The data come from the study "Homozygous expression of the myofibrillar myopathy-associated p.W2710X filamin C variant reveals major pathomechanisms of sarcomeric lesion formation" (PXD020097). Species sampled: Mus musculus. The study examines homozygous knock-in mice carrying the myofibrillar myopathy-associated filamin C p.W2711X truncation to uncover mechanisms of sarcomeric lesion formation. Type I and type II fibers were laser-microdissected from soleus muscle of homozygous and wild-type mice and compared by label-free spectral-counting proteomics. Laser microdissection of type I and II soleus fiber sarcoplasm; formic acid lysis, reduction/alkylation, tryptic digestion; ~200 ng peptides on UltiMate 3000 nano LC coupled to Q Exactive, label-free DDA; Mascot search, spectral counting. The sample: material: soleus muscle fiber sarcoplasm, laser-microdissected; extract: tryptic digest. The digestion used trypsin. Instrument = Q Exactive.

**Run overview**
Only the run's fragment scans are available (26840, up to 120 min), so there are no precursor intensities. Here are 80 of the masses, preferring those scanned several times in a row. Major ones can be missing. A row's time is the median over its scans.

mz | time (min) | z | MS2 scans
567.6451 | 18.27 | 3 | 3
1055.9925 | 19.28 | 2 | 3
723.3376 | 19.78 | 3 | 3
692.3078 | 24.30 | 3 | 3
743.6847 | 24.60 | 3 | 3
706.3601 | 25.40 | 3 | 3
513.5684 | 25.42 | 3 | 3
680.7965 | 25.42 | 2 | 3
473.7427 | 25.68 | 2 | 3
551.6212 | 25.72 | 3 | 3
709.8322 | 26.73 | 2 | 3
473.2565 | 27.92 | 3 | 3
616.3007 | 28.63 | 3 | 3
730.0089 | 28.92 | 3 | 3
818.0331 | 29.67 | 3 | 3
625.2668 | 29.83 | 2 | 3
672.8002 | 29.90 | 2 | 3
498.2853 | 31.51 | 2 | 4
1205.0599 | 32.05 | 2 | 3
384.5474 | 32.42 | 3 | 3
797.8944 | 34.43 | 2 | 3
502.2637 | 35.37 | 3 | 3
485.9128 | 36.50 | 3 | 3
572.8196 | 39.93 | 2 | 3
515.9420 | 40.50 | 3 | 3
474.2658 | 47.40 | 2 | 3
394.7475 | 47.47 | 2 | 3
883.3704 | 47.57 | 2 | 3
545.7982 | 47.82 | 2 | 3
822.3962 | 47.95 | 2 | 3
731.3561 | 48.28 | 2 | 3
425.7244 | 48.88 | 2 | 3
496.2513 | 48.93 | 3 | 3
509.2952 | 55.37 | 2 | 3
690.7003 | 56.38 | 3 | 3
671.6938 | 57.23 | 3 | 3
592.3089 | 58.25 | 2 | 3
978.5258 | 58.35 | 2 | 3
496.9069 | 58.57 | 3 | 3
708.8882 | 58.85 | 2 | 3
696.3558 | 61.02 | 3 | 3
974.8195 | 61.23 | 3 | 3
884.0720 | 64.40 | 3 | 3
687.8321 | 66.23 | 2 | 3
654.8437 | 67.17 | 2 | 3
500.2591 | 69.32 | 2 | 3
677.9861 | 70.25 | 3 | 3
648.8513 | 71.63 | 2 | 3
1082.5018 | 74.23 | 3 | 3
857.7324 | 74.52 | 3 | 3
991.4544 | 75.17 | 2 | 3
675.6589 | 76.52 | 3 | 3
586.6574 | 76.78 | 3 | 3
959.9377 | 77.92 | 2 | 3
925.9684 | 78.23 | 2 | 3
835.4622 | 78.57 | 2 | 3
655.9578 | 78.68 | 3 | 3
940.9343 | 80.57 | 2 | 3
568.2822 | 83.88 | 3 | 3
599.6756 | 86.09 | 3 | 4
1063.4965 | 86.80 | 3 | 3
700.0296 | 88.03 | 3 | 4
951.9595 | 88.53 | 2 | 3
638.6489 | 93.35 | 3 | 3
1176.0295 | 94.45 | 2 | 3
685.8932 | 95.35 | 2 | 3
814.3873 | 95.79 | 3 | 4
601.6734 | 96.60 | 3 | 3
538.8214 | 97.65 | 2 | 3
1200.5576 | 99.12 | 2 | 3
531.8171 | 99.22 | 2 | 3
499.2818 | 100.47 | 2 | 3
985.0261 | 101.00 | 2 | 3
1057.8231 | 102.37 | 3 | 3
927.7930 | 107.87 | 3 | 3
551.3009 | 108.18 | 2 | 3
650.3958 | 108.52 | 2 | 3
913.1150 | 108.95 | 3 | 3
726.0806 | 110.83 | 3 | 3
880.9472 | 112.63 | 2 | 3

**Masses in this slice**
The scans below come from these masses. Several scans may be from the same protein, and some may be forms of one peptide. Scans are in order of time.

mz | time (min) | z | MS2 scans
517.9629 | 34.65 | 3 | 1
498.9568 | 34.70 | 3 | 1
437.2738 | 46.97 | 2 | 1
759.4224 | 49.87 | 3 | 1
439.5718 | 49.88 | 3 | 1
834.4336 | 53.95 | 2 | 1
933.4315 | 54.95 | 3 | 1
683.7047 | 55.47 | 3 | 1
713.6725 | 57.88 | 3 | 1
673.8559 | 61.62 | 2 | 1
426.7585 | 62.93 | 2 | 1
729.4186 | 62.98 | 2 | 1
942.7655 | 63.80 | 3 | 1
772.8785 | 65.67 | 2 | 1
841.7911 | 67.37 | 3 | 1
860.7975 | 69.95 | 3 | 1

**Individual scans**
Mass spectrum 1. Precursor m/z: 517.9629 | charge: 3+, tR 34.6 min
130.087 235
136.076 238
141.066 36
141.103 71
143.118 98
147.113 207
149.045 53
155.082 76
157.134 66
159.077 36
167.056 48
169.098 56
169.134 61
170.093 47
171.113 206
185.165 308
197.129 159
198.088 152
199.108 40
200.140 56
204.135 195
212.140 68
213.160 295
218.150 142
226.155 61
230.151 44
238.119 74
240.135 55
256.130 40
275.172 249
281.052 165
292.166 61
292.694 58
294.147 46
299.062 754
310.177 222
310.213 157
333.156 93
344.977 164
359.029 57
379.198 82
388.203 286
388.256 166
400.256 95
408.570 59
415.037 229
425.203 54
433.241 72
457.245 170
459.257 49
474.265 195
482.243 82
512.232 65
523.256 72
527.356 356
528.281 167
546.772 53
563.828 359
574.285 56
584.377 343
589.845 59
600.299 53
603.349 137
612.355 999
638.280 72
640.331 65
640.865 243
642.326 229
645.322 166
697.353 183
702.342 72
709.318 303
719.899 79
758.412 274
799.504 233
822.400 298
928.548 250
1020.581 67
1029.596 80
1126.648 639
Top candidate: unknown

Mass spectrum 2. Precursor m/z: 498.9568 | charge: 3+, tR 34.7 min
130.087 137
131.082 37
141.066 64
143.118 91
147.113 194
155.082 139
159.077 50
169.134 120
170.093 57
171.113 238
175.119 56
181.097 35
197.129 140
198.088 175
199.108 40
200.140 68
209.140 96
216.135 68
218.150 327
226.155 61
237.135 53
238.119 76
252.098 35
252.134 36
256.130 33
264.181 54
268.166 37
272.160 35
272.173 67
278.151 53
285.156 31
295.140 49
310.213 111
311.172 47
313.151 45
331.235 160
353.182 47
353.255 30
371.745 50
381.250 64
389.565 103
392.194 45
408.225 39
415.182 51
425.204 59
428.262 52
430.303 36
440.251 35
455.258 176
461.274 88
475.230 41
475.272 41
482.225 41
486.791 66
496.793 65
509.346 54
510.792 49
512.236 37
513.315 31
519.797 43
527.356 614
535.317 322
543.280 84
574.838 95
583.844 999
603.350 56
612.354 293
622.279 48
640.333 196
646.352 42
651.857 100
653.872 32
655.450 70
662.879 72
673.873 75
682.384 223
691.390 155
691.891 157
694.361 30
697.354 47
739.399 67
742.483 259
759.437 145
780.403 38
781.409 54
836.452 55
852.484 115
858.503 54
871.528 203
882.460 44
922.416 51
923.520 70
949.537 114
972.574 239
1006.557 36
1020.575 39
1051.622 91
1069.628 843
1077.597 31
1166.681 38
Top candidate: IGTGPPTESKPVIAK - high
Peak annotations: y11^2+ (583.844), y10 (1069.628), y5 (527.356), y2 (218.150), y10^2+ (535.317), y12^2+ (612.354), y7 (742.483), y9 (972.574), b2 (171.113), y14-H2O^2+ (682.384), y8 (871.528), internal-PPTESK (640.333), y1 (147.113), y3 (331.235), y14^2+ 13C (691.891), y14^2+ (691.390), internal-PV (197.129), internal-GP (155.082), y1-NH3 (130.087), internal-PV-CO (169.134), internal-PVI (310.213), y11-H2O^2+ (574.838), y10-H2O (1051.622), a2 (143.118), internal-PTESK (543.280), internal-TGP-H2O (238.119), y13^2+ (662.879), y6 (655.450), y2-H2O (200.140), internal-SK (216.135), y9^2+ (486.791), internal-GT-H2O (141.066), internal-PVIA (381.250), internal-KP (226.155), internal-PPTE (425.204), y12-H2O^2+ (603.350), y5^2+ (264.181), internal-PTES (415.182), internal-GT (159.077), y7^2+ (371.745), b4-H2O (311.172), internal-TGPP (353.182), internal-GTGP (313.151), internal-PT (199.108), b5-H2O (408.225), y11 (1166.681), internal-GT-CO (131.082), internal-PPTES (512.236), internal-GPP (252.134), y4 (430.303), internal-PT-H2O (181.097), b3 (272.160), internal-TGP (256.130), y13-H2O^2+ (653.872)

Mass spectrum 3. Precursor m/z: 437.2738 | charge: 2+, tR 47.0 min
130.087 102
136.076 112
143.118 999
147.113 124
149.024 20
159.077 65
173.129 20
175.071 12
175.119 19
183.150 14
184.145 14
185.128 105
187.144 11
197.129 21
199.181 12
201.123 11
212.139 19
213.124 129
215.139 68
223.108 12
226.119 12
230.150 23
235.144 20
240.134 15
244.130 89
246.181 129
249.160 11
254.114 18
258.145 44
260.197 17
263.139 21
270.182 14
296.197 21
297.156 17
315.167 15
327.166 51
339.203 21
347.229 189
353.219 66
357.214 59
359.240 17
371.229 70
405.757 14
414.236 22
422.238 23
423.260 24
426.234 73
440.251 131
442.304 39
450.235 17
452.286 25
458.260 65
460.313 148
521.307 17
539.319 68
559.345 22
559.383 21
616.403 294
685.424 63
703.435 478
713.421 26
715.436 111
Top candidate: [Carbamidomethyl]-LSGVLTVK - fairly high
Peak annotations: a1 (143.118), y7 (703.435), y6 (616.403), y3 (347.229), y4 (460.313), y2 (246.181), y1 (147.113), y1-NH3 (130.087), internal-SGV (244.130), internal-GVLT (371.229), internal-LT (215.139), y7-H2O (685.424), internal-SGVL (357.214), b2 (258.145), y4-H2O (442.304), a2 (230.150), b4 (414.236), internal-LT-H2O (197.129), y5 (559.383), internal-TV-CO (173.129), b3-H2O (297.156), b2-H2O (240.134), b3 (315.167), internal-GVL (270.182), internal-SGV-H2O (226.119), internal-LT-CO (187.144), internal-TV (201.123)

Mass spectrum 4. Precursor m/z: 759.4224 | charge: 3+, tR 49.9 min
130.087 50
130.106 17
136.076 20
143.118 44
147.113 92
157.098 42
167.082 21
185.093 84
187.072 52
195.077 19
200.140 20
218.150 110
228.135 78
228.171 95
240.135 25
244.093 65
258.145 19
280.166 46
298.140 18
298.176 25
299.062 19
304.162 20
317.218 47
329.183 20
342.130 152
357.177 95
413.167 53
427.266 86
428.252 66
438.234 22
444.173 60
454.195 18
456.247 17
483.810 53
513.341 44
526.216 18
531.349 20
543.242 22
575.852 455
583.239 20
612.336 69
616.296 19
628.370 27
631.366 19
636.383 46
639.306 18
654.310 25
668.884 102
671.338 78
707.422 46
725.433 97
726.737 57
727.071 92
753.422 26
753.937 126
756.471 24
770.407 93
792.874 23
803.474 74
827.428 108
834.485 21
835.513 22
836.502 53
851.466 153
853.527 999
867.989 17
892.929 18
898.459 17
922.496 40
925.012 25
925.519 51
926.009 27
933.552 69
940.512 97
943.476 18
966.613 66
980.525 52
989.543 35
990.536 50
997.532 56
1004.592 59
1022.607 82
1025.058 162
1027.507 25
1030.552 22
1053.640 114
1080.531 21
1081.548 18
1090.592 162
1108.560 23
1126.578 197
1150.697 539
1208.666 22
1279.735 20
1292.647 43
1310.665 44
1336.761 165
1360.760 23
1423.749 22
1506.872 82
Top candidate: VKAENEVGIGEPSLPSRPVVAK - high
Peak annotations: y8 (853.527), y11 (1150.697), y11^2+ (575.852), b11 (1126.578), y13 (1336.761), y20^2+ (1025.058), y15^2+ (753.937), y10 (1053.640), y2 (218.150), b8 (827.428), y13^2+ (668.884), y14^2+ (725.433), b9 (940.512), b2 (228.171), internal-GIGE (357.177), b7 (770.407), y1 (147.113), y8^2+ (427.266), internal-PS (185.093), y15 (1506.872), internal-GIG (228.135), b6 (671.338), y16^2+ (803.474), y9 (966.613), b4 (428.252), internal-EN (244.093), internal-AENE (444.173), b10 (997.532), y9^2+ (483.810), y8-NH3 (836.502), internal-GE (187.072), b19^2+ (980.525), y18^2+ 13C (925.519), y1-NH3 (130.087), y3 (317.218), internal-PSRPVV (636.383), internal-PSL-H2O (280.166), b13 (1310.665), y5 (513.341), b13-H2O (1292.647), internal-VG (157.098), b9-H2O (922.496), y19^2+ (989.543), parent-H2O^3+ (753.422), internal-PSL (298.176), b6-NH3 (654.310), y18^2+ (925.012), y7 (756.471), b11-H2O (1108.560), y8-H2O (835.513), b14 (1423.749), internal-PS-H2O (167.082), internal-KAE (329.183), y2-H2O (200.140), y12 (1279.735), y12-H2O^2+ (631.366), y17^2+ (867.989)

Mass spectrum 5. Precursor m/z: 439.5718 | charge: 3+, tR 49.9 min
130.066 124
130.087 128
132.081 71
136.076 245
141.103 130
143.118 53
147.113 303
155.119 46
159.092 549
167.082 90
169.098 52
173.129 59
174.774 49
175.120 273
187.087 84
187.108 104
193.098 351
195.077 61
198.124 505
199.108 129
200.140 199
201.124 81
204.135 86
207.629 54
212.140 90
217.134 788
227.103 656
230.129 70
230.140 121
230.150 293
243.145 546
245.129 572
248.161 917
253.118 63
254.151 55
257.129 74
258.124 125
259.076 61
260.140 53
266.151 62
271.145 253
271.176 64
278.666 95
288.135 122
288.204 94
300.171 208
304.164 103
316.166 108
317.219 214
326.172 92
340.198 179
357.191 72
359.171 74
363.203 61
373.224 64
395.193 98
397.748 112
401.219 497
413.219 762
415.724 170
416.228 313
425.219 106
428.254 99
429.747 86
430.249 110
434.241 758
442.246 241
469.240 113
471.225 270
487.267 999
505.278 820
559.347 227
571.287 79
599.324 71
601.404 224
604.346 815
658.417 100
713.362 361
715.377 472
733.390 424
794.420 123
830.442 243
Top candidate: [Carbamidomethyl]-GKPFPEVAWTK - medium
Peak annotations: b4 (487.267), y2 (248.161), y4 (505.278), y5 (604.346), internal-PF-CO (217.134), y3 (434.241), internal-PE (227.103), internal-PF (245.129), imm W (159.092), b2 (243.145), y6-H2O (715.377), y6 (733.390), b6 (713.362), y3-H2O (416.228), y1 (147.113), y2-H2O (230.150), internal-PFPE (471.225), y7 (830.442), b3 (340.198), y7^2+ (415.724), internal-PE-CO (199.108), y1-NH3 (130.087), internal-AW (258.124), b7-H2O (794.420), internal-WT (288.135), internal-PEV (326.172), internal-AWT (359.171), internal-VAW (357.191), internal-AW-CO (230.129), internal-KPF (373.224), internal-WT-CO (260.140)

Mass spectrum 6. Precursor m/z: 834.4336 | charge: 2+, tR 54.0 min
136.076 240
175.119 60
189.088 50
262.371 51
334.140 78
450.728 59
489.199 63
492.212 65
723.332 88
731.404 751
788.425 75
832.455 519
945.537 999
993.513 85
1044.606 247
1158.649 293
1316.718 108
Top candidate: STYSANVLTPSATVTR - high
Peak annotations: y9 (945.537), y7 (731.404), y8 (832.455), y11 (1158.649), y10 (1044.606), imm Y (136.076), y13 (1316.718), b7 (723.332), b3-H2O (334.140), b5-H2O (492.212), y1 (175.119), b2 (189.088)

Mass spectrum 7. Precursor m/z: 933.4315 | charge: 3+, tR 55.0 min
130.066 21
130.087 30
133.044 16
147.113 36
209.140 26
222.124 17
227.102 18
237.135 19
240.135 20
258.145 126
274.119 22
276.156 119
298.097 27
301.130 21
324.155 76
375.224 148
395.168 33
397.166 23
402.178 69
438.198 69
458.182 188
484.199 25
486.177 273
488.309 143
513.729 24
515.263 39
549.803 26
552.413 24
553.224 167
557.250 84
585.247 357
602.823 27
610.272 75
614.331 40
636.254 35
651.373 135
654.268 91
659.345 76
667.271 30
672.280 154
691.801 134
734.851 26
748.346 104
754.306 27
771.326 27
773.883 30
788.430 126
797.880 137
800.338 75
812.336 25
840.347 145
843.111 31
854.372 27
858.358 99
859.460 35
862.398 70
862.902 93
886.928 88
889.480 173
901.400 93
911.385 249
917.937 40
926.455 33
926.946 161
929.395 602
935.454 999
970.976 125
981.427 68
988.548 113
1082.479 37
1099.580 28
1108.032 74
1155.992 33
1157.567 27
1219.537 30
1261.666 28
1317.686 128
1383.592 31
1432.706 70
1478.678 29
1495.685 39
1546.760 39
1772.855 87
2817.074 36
Top candidate: TSC[Carbamidomethyl]HVSWAPPENDGGSQVTHYIVEK - high
Peak annotations: y17^2+ (935.454), b8 (929.395), b5 (585.247), b4 (486.177), b8-H2O (911.385), a4 (458.182), y7 (889.480), internal-PPEND (553.224), y17-NH3^2+ (926.946), b6 (672.280), y3 (375.224), b7-H2O (840.347), y4 (488.309), y5 (651.373), y12 (1317.686), y2-H2O (258.145), y6 (788.430), y18^2+ (970.976), y2 (276.156), y8 (988.548), b7 (858.358), a8 (901.400), b6-H2O (654.268), y16^2+ (886.928), y16 (1772.855), a5 (557.250), internal-PPE (324.155), y12^2+ (659.345), y13 (1432.706), internal-PPEN (438.198), internal-THY (402.178), internal-THYI (515.263), y14 (1546.760), y1 (147.113), b21^2+ (1155.992), y17-H2O^2+ (926.455), y1-NH3 (130.087), y14^2+ (773.883), y9-NH3 (1099.580), internal-C[Carbamidomethyl]H (298.097), y9-H2O^2+ (549.803), internal-HV-CO (209.140), internal-SC[Carbamidomethyl]HV (484.199), b9^2+ (513.729), internal-C[Carbamidomethyl]HV (397.166), internal-SW (274.119), internal-HY (301.130), internal-HV (237.135), internal-PE (227.102), imm C(cam) (133.044)

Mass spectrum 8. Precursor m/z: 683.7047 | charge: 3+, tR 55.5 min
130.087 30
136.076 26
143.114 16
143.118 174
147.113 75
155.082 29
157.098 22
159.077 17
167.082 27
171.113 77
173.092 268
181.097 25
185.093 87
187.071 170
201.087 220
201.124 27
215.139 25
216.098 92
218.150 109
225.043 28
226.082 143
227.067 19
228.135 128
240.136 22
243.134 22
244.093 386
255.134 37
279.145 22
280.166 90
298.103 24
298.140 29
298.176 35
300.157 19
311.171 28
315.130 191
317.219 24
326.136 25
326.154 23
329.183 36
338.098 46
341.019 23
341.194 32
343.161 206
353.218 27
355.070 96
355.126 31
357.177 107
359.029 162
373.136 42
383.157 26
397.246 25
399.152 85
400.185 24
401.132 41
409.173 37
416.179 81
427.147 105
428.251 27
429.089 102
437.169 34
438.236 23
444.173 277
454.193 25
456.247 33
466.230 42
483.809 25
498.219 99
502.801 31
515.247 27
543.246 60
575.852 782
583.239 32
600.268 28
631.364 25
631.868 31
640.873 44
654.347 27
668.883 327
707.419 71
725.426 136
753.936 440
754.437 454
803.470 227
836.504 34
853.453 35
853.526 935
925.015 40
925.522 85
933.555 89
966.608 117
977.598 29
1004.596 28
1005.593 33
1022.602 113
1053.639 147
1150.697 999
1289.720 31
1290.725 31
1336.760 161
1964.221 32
Compared with scan 4, this peptide measures about 227.15 Da lighter. Shared peaks include scan 4's y11, y11^2+, y13, y13^2+, y14^2+, y15^2+, y16^2+ and y18^2+. Moved by the same mass: scan 4's b6 to 444.173 (b4 here), b7 to 543.246 (b5 here), b8 to 600.268 (b6 here).
Top candidate: AENEVGIGEPSLPSRPVVAK - high
Peak annotations: y11 (1150.697), y8 (853.526), y11^2+ (575.852), y15^2+ 13C (754.437), y15^2+ (753.936), internal-EN (244.093), y13^2+ (668.883), b4 (444.173), a2 (173.092), y16^2+ (803.470), b2 (201.087), internal-NEV (343.161), b3 (315.130), internal-GI-CO (143.118), internal-GE (187.071), y13 (1336.760), y10 (1053.639), internal-EN-H2O (226.082), y14^2+ (725.426), internal-GIG (228.135), y9 (966.608), y2 (218.150), internal-GIGE (357.177), b4-NH3 (427.147), internal-EN-CO (216.098), internal-PSL-H2O (280.166), internal-PS (185.093), y18^2+ 13C (925.522), a4 (416.179), internal-GI (171.113), y1 (147.113), b5 (543.246), internal-ENE (373.136), y18^2+ (925.015), internal-PSL (298.176), y8-NH3 (836.504), b6-NH3 (583.239), internal-PSR (341.194), y12-H2O^2+ 13C (631.868), internal-ENE-H2O (355.126), y1-NH3 (130.087), b6 (600.268), y2-NH3 (201.124), internal-PS-H2O (167.082), a5 (515.247), y9^2+ (483.809), y12-H2O^2+ (631.364), internal-NEVG (400.185), y3 (317.219), b3-NH3 (298.103), internal-VG (157.098), internal-IGE (300.157), internal-GE-CO (159.077)

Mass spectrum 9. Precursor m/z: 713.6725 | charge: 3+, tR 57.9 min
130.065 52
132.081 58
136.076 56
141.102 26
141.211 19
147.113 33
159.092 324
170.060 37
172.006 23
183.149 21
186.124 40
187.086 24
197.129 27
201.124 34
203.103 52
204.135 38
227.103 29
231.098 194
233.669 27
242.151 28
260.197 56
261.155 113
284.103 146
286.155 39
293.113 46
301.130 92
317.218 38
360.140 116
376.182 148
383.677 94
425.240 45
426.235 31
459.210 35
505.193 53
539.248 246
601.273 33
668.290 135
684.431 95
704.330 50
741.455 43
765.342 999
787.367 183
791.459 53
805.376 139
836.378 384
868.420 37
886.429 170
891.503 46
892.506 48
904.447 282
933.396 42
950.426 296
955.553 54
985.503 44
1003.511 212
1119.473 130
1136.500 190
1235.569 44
Top candidate: VSKEEMTVVWNAPEYDGGK - high
Peak annotations: y7 (765.342), y8 (836.378), imm W (159.092), y9 (950.426), b8 (904.447), y5 (539.248), b9 (1003.511), y10 (1136.500), b7-H2O (787.367), b8-H2O (886.429), y4 (376.182), b7 (805.376), y6 (668.290), y10-NH3 (1119.473), y3 (261.155), internal-WN (301.130), imm Y (136.076), internal-PEYD (505.193), b6 (704.330), internal-EY (293.113), b9-H2O (985.503), y11 (1235.569), y9-NH3 (933.396), y2-H2O (186.124), internal-VW (286.155), y2 (204.135), internal-TV (201.124), y1 (147.113), b4-H2O (426.235), internal-PE (227.103)

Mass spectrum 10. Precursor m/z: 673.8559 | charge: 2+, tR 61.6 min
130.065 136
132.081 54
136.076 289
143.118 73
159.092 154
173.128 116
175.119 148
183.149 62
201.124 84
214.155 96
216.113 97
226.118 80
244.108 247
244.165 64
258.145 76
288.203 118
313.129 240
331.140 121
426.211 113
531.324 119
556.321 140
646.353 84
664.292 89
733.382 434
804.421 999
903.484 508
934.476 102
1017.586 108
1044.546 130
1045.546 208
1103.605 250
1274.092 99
Top candidate: GWSIVASDVTK[Formyl]R - fairly high
Peak annotations: y7 (804.421), y8 (903.484), y6 (733.382), y10 (1103.605), b2 (244.108), b3-H2O (313.129), imm W (159.092), y1 (175.119), b3 (331.140), y4 (531.324), internal-SI-CO (173.128), b4-H2O (426.211), a2 (216.113), internal-SI (201.124), y5 (646.353), internal-TK[Formyl] (258.145)

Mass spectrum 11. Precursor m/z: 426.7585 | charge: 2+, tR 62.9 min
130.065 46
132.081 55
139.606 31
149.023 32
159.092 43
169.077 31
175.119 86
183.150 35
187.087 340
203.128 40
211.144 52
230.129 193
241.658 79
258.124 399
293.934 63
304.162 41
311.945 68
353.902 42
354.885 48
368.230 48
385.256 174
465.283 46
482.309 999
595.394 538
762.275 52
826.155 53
Top candidate: AWLPPLR - high
Peak annotations: y4 (482.309), y5 (595.394), b2 (258.124), a2 (230.129), y3 (385.256), y1 (175.119), y4^2+ (241.658), internal-LP (211.144), y3-NH3 (368.230), y4-NH3 (465.283), imm W (159.092), internal-LP-CO (183.150)

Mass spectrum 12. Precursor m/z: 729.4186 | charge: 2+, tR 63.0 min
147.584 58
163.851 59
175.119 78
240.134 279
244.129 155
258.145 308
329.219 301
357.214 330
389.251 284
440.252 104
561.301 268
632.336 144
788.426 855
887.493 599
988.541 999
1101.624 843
Top candidate: LSGVLTVK[Formyl]AGDTIR - fairly high
Peak annotations: y9 (988.541), y7 (788.426), y10 (1101.624), y8 (887.493), b4 (357.214), b3 (258.145), a4 (329.219), y3 (389.251), b3-H2O (240.134), y5 (561.301), internal-SGV (244.129), y6 (632.336), y1 (175.119)

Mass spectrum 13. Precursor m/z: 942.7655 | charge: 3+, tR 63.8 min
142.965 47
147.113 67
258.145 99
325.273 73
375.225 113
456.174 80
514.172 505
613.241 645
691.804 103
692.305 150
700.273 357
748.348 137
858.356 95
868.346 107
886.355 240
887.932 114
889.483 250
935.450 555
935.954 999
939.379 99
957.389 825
Top candidate: [Formyl]-TSC[Carbamidomethyl]HVSWAPPENDGGSQVTHYIVEK - low
Peak annotations: y17^2+ 13C (935.954), b8 (957.389), b5 (613.241), y17^2+ (935.450), b4 (514.172), b6 (700.273), y7 (889.483), b7 (886.355), y3 (375.225), b7-H2O (868.346), b8-H2O (939.379), y2-H2O (258.145), a7 (858.356), internal-PEND (456.174), y1 (147.113)

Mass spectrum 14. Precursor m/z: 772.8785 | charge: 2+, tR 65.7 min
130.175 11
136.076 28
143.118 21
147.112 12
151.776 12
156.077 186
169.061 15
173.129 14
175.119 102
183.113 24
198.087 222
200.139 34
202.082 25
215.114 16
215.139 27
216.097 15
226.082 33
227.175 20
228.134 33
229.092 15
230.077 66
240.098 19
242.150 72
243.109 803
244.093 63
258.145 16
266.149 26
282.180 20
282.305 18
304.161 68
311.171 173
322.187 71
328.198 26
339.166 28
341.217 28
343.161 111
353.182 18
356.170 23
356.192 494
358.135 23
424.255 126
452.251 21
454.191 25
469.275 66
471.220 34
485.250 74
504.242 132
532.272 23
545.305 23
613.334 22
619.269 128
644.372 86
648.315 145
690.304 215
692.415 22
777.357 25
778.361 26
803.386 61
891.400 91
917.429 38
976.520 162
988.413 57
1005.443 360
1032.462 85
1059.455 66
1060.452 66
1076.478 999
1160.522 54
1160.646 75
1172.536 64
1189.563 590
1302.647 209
Top candidate: [Carbamidomethyl]-ANLLANNEYYFR - low
Peak annotations: y8 (1076.478), b2 (243.109), y9 (1189.563), b3 (356.192), y7 (1005.443), y10 (1302.647), y4 (648.315), y1 (175.119), y6 (891.400), y3 (485.250), y2 (322.187), y8-NH3 13C (1060.452), b4 (469.275), y8-NH3 (1059.455), y9-NH3 (1172.536), internal-NE (244.093), y7-NH3 (988.413), internal-NL-CO (200.139), b2-NH3 (226.082), internal-NL (228.134), b3-NH3 (339.166), internal-NLL (341.217), imm Y (136.076), a3 (328.198), y5 (777.357), internal-NNE (358.135), b4-NH3 (452.251), internal-LL (227.175), a2 (215.114), internal-NE-CO (216.097), internal-NN (229.092)

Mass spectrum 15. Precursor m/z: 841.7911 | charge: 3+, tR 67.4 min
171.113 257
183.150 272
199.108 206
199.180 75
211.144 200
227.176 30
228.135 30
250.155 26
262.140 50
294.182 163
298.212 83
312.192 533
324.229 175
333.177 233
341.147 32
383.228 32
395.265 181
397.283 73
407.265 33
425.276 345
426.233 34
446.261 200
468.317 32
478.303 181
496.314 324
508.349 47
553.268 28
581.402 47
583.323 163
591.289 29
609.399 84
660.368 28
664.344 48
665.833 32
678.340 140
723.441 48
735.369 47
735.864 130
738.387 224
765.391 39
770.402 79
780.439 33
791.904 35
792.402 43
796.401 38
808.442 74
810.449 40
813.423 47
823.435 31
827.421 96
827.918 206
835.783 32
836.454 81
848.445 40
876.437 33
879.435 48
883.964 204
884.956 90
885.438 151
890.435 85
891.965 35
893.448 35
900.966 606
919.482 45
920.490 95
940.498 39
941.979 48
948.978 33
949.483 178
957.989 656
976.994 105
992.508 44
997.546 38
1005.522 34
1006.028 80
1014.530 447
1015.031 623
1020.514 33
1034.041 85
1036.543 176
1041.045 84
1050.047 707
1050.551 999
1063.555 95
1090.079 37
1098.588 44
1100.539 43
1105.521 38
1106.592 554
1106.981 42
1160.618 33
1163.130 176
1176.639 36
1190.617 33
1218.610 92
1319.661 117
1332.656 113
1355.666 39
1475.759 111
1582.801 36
Top candidate: TPILAINPIDRPGEPENLHIADK - high
Peak annotations: y19^2+ 13C (1050.551), y19^2+ (1050.047), y17^2+ (957.989), y18^2+ 13C (1015.031), y16^2+ (900.966), y20^2+ (1106.592), b3 (312.192), y18^2+ (1014.530), b4 (425.276), b5 (496.314), internal-PI-CO (183.150), a2 (171.113), y3 (333.177), y13^2+ (738.387), b2 (199.108), internal-PI (211.144), y4 (446.261), internal-PILA (395.265), b5-H2O (478.303), y17-NH3^2+ (949.483), y9 (1036.543), y21^2+ (1163.130), internal-PIL (324.229), b3-H2O (294.182), y5 (583.323), y12 (1319.661), y13 (1475.759), y19-H2O^2+ (1041.045), b6 (609.399), internal-ILA (298.212), y18-H2O^2+ 13C (1006.028), internal-IL-CO (199.180), a4 (397.283), y2 (262.140), b7 (723.441), a6 (581.402), internal-PILAI (508.349), y7 (810.449), y16-H2O^2+ (891.965), y18-H2O^2+ (1005.522), y17-H2O^2+ (948.978), b4-H2O (407.265), a5 (468.317), parent-H2O^3+ (835.783), internal-PEN (341.147), internal-IN (228.135), internal-IL (227.176), internal-PENLH (591.289)

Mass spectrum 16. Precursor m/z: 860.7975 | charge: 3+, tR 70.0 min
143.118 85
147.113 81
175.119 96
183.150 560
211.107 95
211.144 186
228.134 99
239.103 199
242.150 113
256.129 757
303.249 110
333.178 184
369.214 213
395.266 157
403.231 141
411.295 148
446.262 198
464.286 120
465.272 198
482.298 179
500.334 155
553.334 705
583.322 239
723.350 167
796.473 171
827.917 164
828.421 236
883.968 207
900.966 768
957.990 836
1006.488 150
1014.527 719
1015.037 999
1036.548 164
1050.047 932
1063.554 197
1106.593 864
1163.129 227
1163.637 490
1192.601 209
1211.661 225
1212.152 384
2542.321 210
Top candidate: no confident match

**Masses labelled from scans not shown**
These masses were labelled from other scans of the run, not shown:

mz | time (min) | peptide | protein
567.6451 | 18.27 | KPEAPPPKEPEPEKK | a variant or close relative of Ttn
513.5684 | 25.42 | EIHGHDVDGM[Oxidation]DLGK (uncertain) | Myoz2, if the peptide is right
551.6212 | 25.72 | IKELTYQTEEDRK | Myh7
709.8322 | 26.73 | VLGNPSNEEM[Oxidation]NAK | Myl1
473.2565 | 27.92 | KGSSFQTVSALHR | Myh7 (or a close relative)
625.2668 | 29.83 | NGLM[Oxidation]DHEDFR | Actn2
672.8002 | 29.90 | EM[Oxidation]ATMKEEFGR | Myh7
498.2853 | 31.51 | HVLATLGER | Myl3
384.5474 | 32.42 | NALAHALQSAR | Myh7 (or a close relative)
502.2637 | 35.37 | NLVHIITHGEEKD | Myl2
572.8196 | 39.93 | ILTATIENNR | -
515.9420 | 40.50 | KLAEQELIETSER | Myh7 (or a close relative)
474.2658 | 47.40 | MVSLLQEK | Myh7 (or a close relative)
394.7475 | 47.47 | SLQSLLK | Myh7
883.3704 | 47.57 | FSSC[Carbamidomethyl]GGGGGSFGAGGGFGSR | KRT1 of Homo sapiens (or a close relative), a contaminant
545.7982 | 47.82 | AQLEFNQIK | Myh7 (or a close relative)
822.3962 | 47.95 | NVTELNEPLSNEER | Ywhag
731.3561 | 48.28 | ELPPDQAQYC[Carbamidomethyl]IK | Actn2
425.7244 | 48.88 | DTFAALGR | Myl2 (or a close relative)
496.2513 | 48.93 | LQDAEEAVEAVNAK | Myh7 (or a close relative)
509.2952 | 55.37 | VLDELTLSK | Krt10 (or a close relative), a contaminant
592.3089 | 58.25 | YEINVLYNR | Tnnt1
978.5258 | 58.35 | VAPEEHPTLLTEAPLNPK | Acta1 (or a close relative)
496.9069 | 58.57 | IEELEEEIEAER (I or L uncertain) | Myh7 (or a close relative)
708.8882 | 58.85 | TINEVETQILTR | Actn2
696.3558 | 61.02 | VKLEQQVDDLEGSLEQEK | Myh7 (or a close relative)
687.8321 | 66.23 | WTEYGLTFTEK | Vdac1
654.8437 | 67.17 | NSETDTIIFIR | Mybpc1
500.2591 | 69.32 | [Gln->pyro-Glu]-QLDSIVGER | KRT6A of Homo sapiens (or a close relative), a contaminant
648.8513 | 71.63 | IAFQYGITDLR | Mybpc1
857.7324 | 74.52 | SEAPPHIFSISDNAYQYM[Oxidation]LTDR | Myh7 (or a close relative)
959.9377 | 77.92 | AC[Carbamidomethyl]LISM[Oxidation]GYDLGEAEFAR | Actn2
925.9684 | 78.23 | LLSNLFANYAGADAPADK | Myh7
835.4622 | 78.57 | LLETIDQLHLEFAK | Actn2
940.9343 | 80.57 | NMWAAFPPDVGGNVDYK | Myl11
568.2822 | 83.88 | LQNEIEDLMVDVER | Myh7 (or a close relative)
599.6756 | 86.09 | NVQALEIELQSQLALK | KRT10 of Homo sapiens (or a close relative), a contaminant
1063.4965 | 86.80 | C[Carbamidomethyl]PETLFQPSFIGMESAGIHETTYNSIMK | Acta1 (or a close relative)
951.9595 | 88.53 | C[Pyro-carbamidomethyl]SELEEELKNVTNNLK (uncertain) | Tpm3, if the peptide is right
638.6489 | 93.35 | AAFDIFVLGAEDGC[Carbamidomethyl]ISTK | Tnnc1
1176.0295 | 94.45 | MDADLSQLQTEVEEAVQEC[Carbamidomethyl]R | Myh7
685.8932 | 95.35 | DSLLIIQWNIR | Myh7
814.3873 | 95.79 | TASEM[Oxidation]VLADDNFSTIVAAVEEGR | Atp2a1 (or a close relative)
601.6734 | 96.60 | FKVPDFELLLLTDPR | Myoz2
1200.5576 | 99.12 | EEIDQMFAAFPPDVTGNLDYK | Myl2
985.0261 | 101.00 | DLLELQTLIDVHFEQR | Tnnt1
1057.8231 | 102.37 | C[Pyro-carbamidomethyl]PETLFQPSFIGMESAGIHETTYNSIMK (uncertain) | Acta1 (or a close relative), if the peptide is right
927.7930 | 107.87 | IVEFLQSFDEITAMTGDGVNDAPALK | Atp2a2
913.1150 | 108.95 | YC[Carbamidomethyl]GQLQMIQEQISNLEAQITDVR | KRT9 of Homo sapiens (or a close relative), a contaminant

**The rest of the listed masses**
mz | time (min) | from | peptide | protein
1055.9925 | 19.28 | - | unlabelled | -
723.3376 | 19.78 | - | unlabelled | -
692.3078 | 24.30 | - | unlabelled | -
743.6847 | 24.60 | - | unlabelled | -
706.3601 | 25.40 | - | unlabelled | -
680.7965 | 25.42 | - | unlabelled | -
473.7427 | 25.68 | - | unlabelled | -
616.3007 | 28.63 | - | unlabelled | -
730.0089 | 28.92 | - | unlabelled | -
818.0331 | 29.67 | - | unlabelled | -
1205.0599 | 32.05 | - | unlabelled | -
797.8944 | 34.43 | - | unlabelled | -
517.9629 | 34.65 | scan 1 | unlabelled | -
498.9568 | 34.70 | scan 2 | IGTGPPTESKPVIAK | Ttn
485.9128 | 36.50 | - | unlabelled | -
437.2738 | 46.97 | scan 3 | [Carbamidomethyl]-LSGVLTVK | Ttn
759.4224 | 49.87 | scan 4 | VKAENEVGIGEPSLPSRPVVAK | Ttn
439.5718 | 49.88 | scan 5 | [Carbamidomethyl]-GKPFPEVAWTK (uncertain) | Ttn, if the peptide is right
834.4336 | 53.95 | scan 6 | STYSANVLTPSATVTR | Ttn
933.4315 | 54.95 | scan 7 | TSC[Carbamidomethyl]HVSWAPPENDGGSQVTHYIVEK | Ttn
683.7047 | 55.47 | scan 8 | AENEVGIGEPSLPSRPVVAK | Ttn
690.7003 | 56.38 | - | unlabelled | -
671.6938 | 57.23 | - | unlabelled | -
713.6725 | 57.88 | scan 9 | VSKEEMTVVWNAPEYDGGK | Ttn
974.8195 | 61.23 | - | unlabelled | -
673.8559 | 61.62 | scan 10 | GWSIVASDVTK[Formyl]R | Ttn
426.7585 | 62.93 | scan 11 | AWLPPLR | Ttn
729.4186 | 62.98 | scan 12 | LSGVLTVK[Formyl]AGDTIR | Ttn
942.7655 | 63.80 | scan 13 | [Formyl]-TSC[Carbamidomethyl]HVSWAPPENDGGSQVTHYIVEK (only a guess) | Ttn, if the peptide is right
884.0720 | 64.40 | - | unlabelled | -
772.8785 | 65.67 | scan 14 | [Carbamidomethyl]-ANLLANNEYYFR (uncertain) | Ttn, if the peptide is right
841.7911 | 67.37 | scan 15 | TPILAINPIDRPGEPENLHIADK | Ttn
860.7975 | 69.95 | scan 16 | unlabelled | -
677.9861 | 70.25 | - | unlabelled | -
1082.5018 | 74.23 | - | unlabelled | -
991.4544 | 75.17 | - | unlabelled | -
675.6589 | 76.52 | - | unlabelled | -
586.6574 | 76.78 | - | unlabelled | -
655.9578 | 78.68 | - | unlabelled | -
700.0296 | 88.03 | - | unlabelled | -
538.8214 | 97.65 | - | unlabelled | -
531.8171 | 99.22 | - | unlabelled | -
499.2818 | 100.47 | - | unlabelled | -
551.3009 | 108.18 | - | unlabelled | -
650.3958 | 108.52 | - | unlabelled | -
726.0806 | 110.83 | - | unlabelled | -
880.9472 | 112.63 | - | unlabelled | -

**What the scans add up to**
- Scans 2, 3, 4, 6, 7, 8, 9, 10, 11, 12 and 15: 11 peptides of Titin (Ttn, A2ASS6). These scans cover residues 19836-19847, 19879-19901, 19996-20009, 20133-20148, 20165-20179, 20196-20214, 20259-20280, 20502-20526 and 20607-20613 of its 35213 residues. Scans 5, 13 and 14 may belong here too.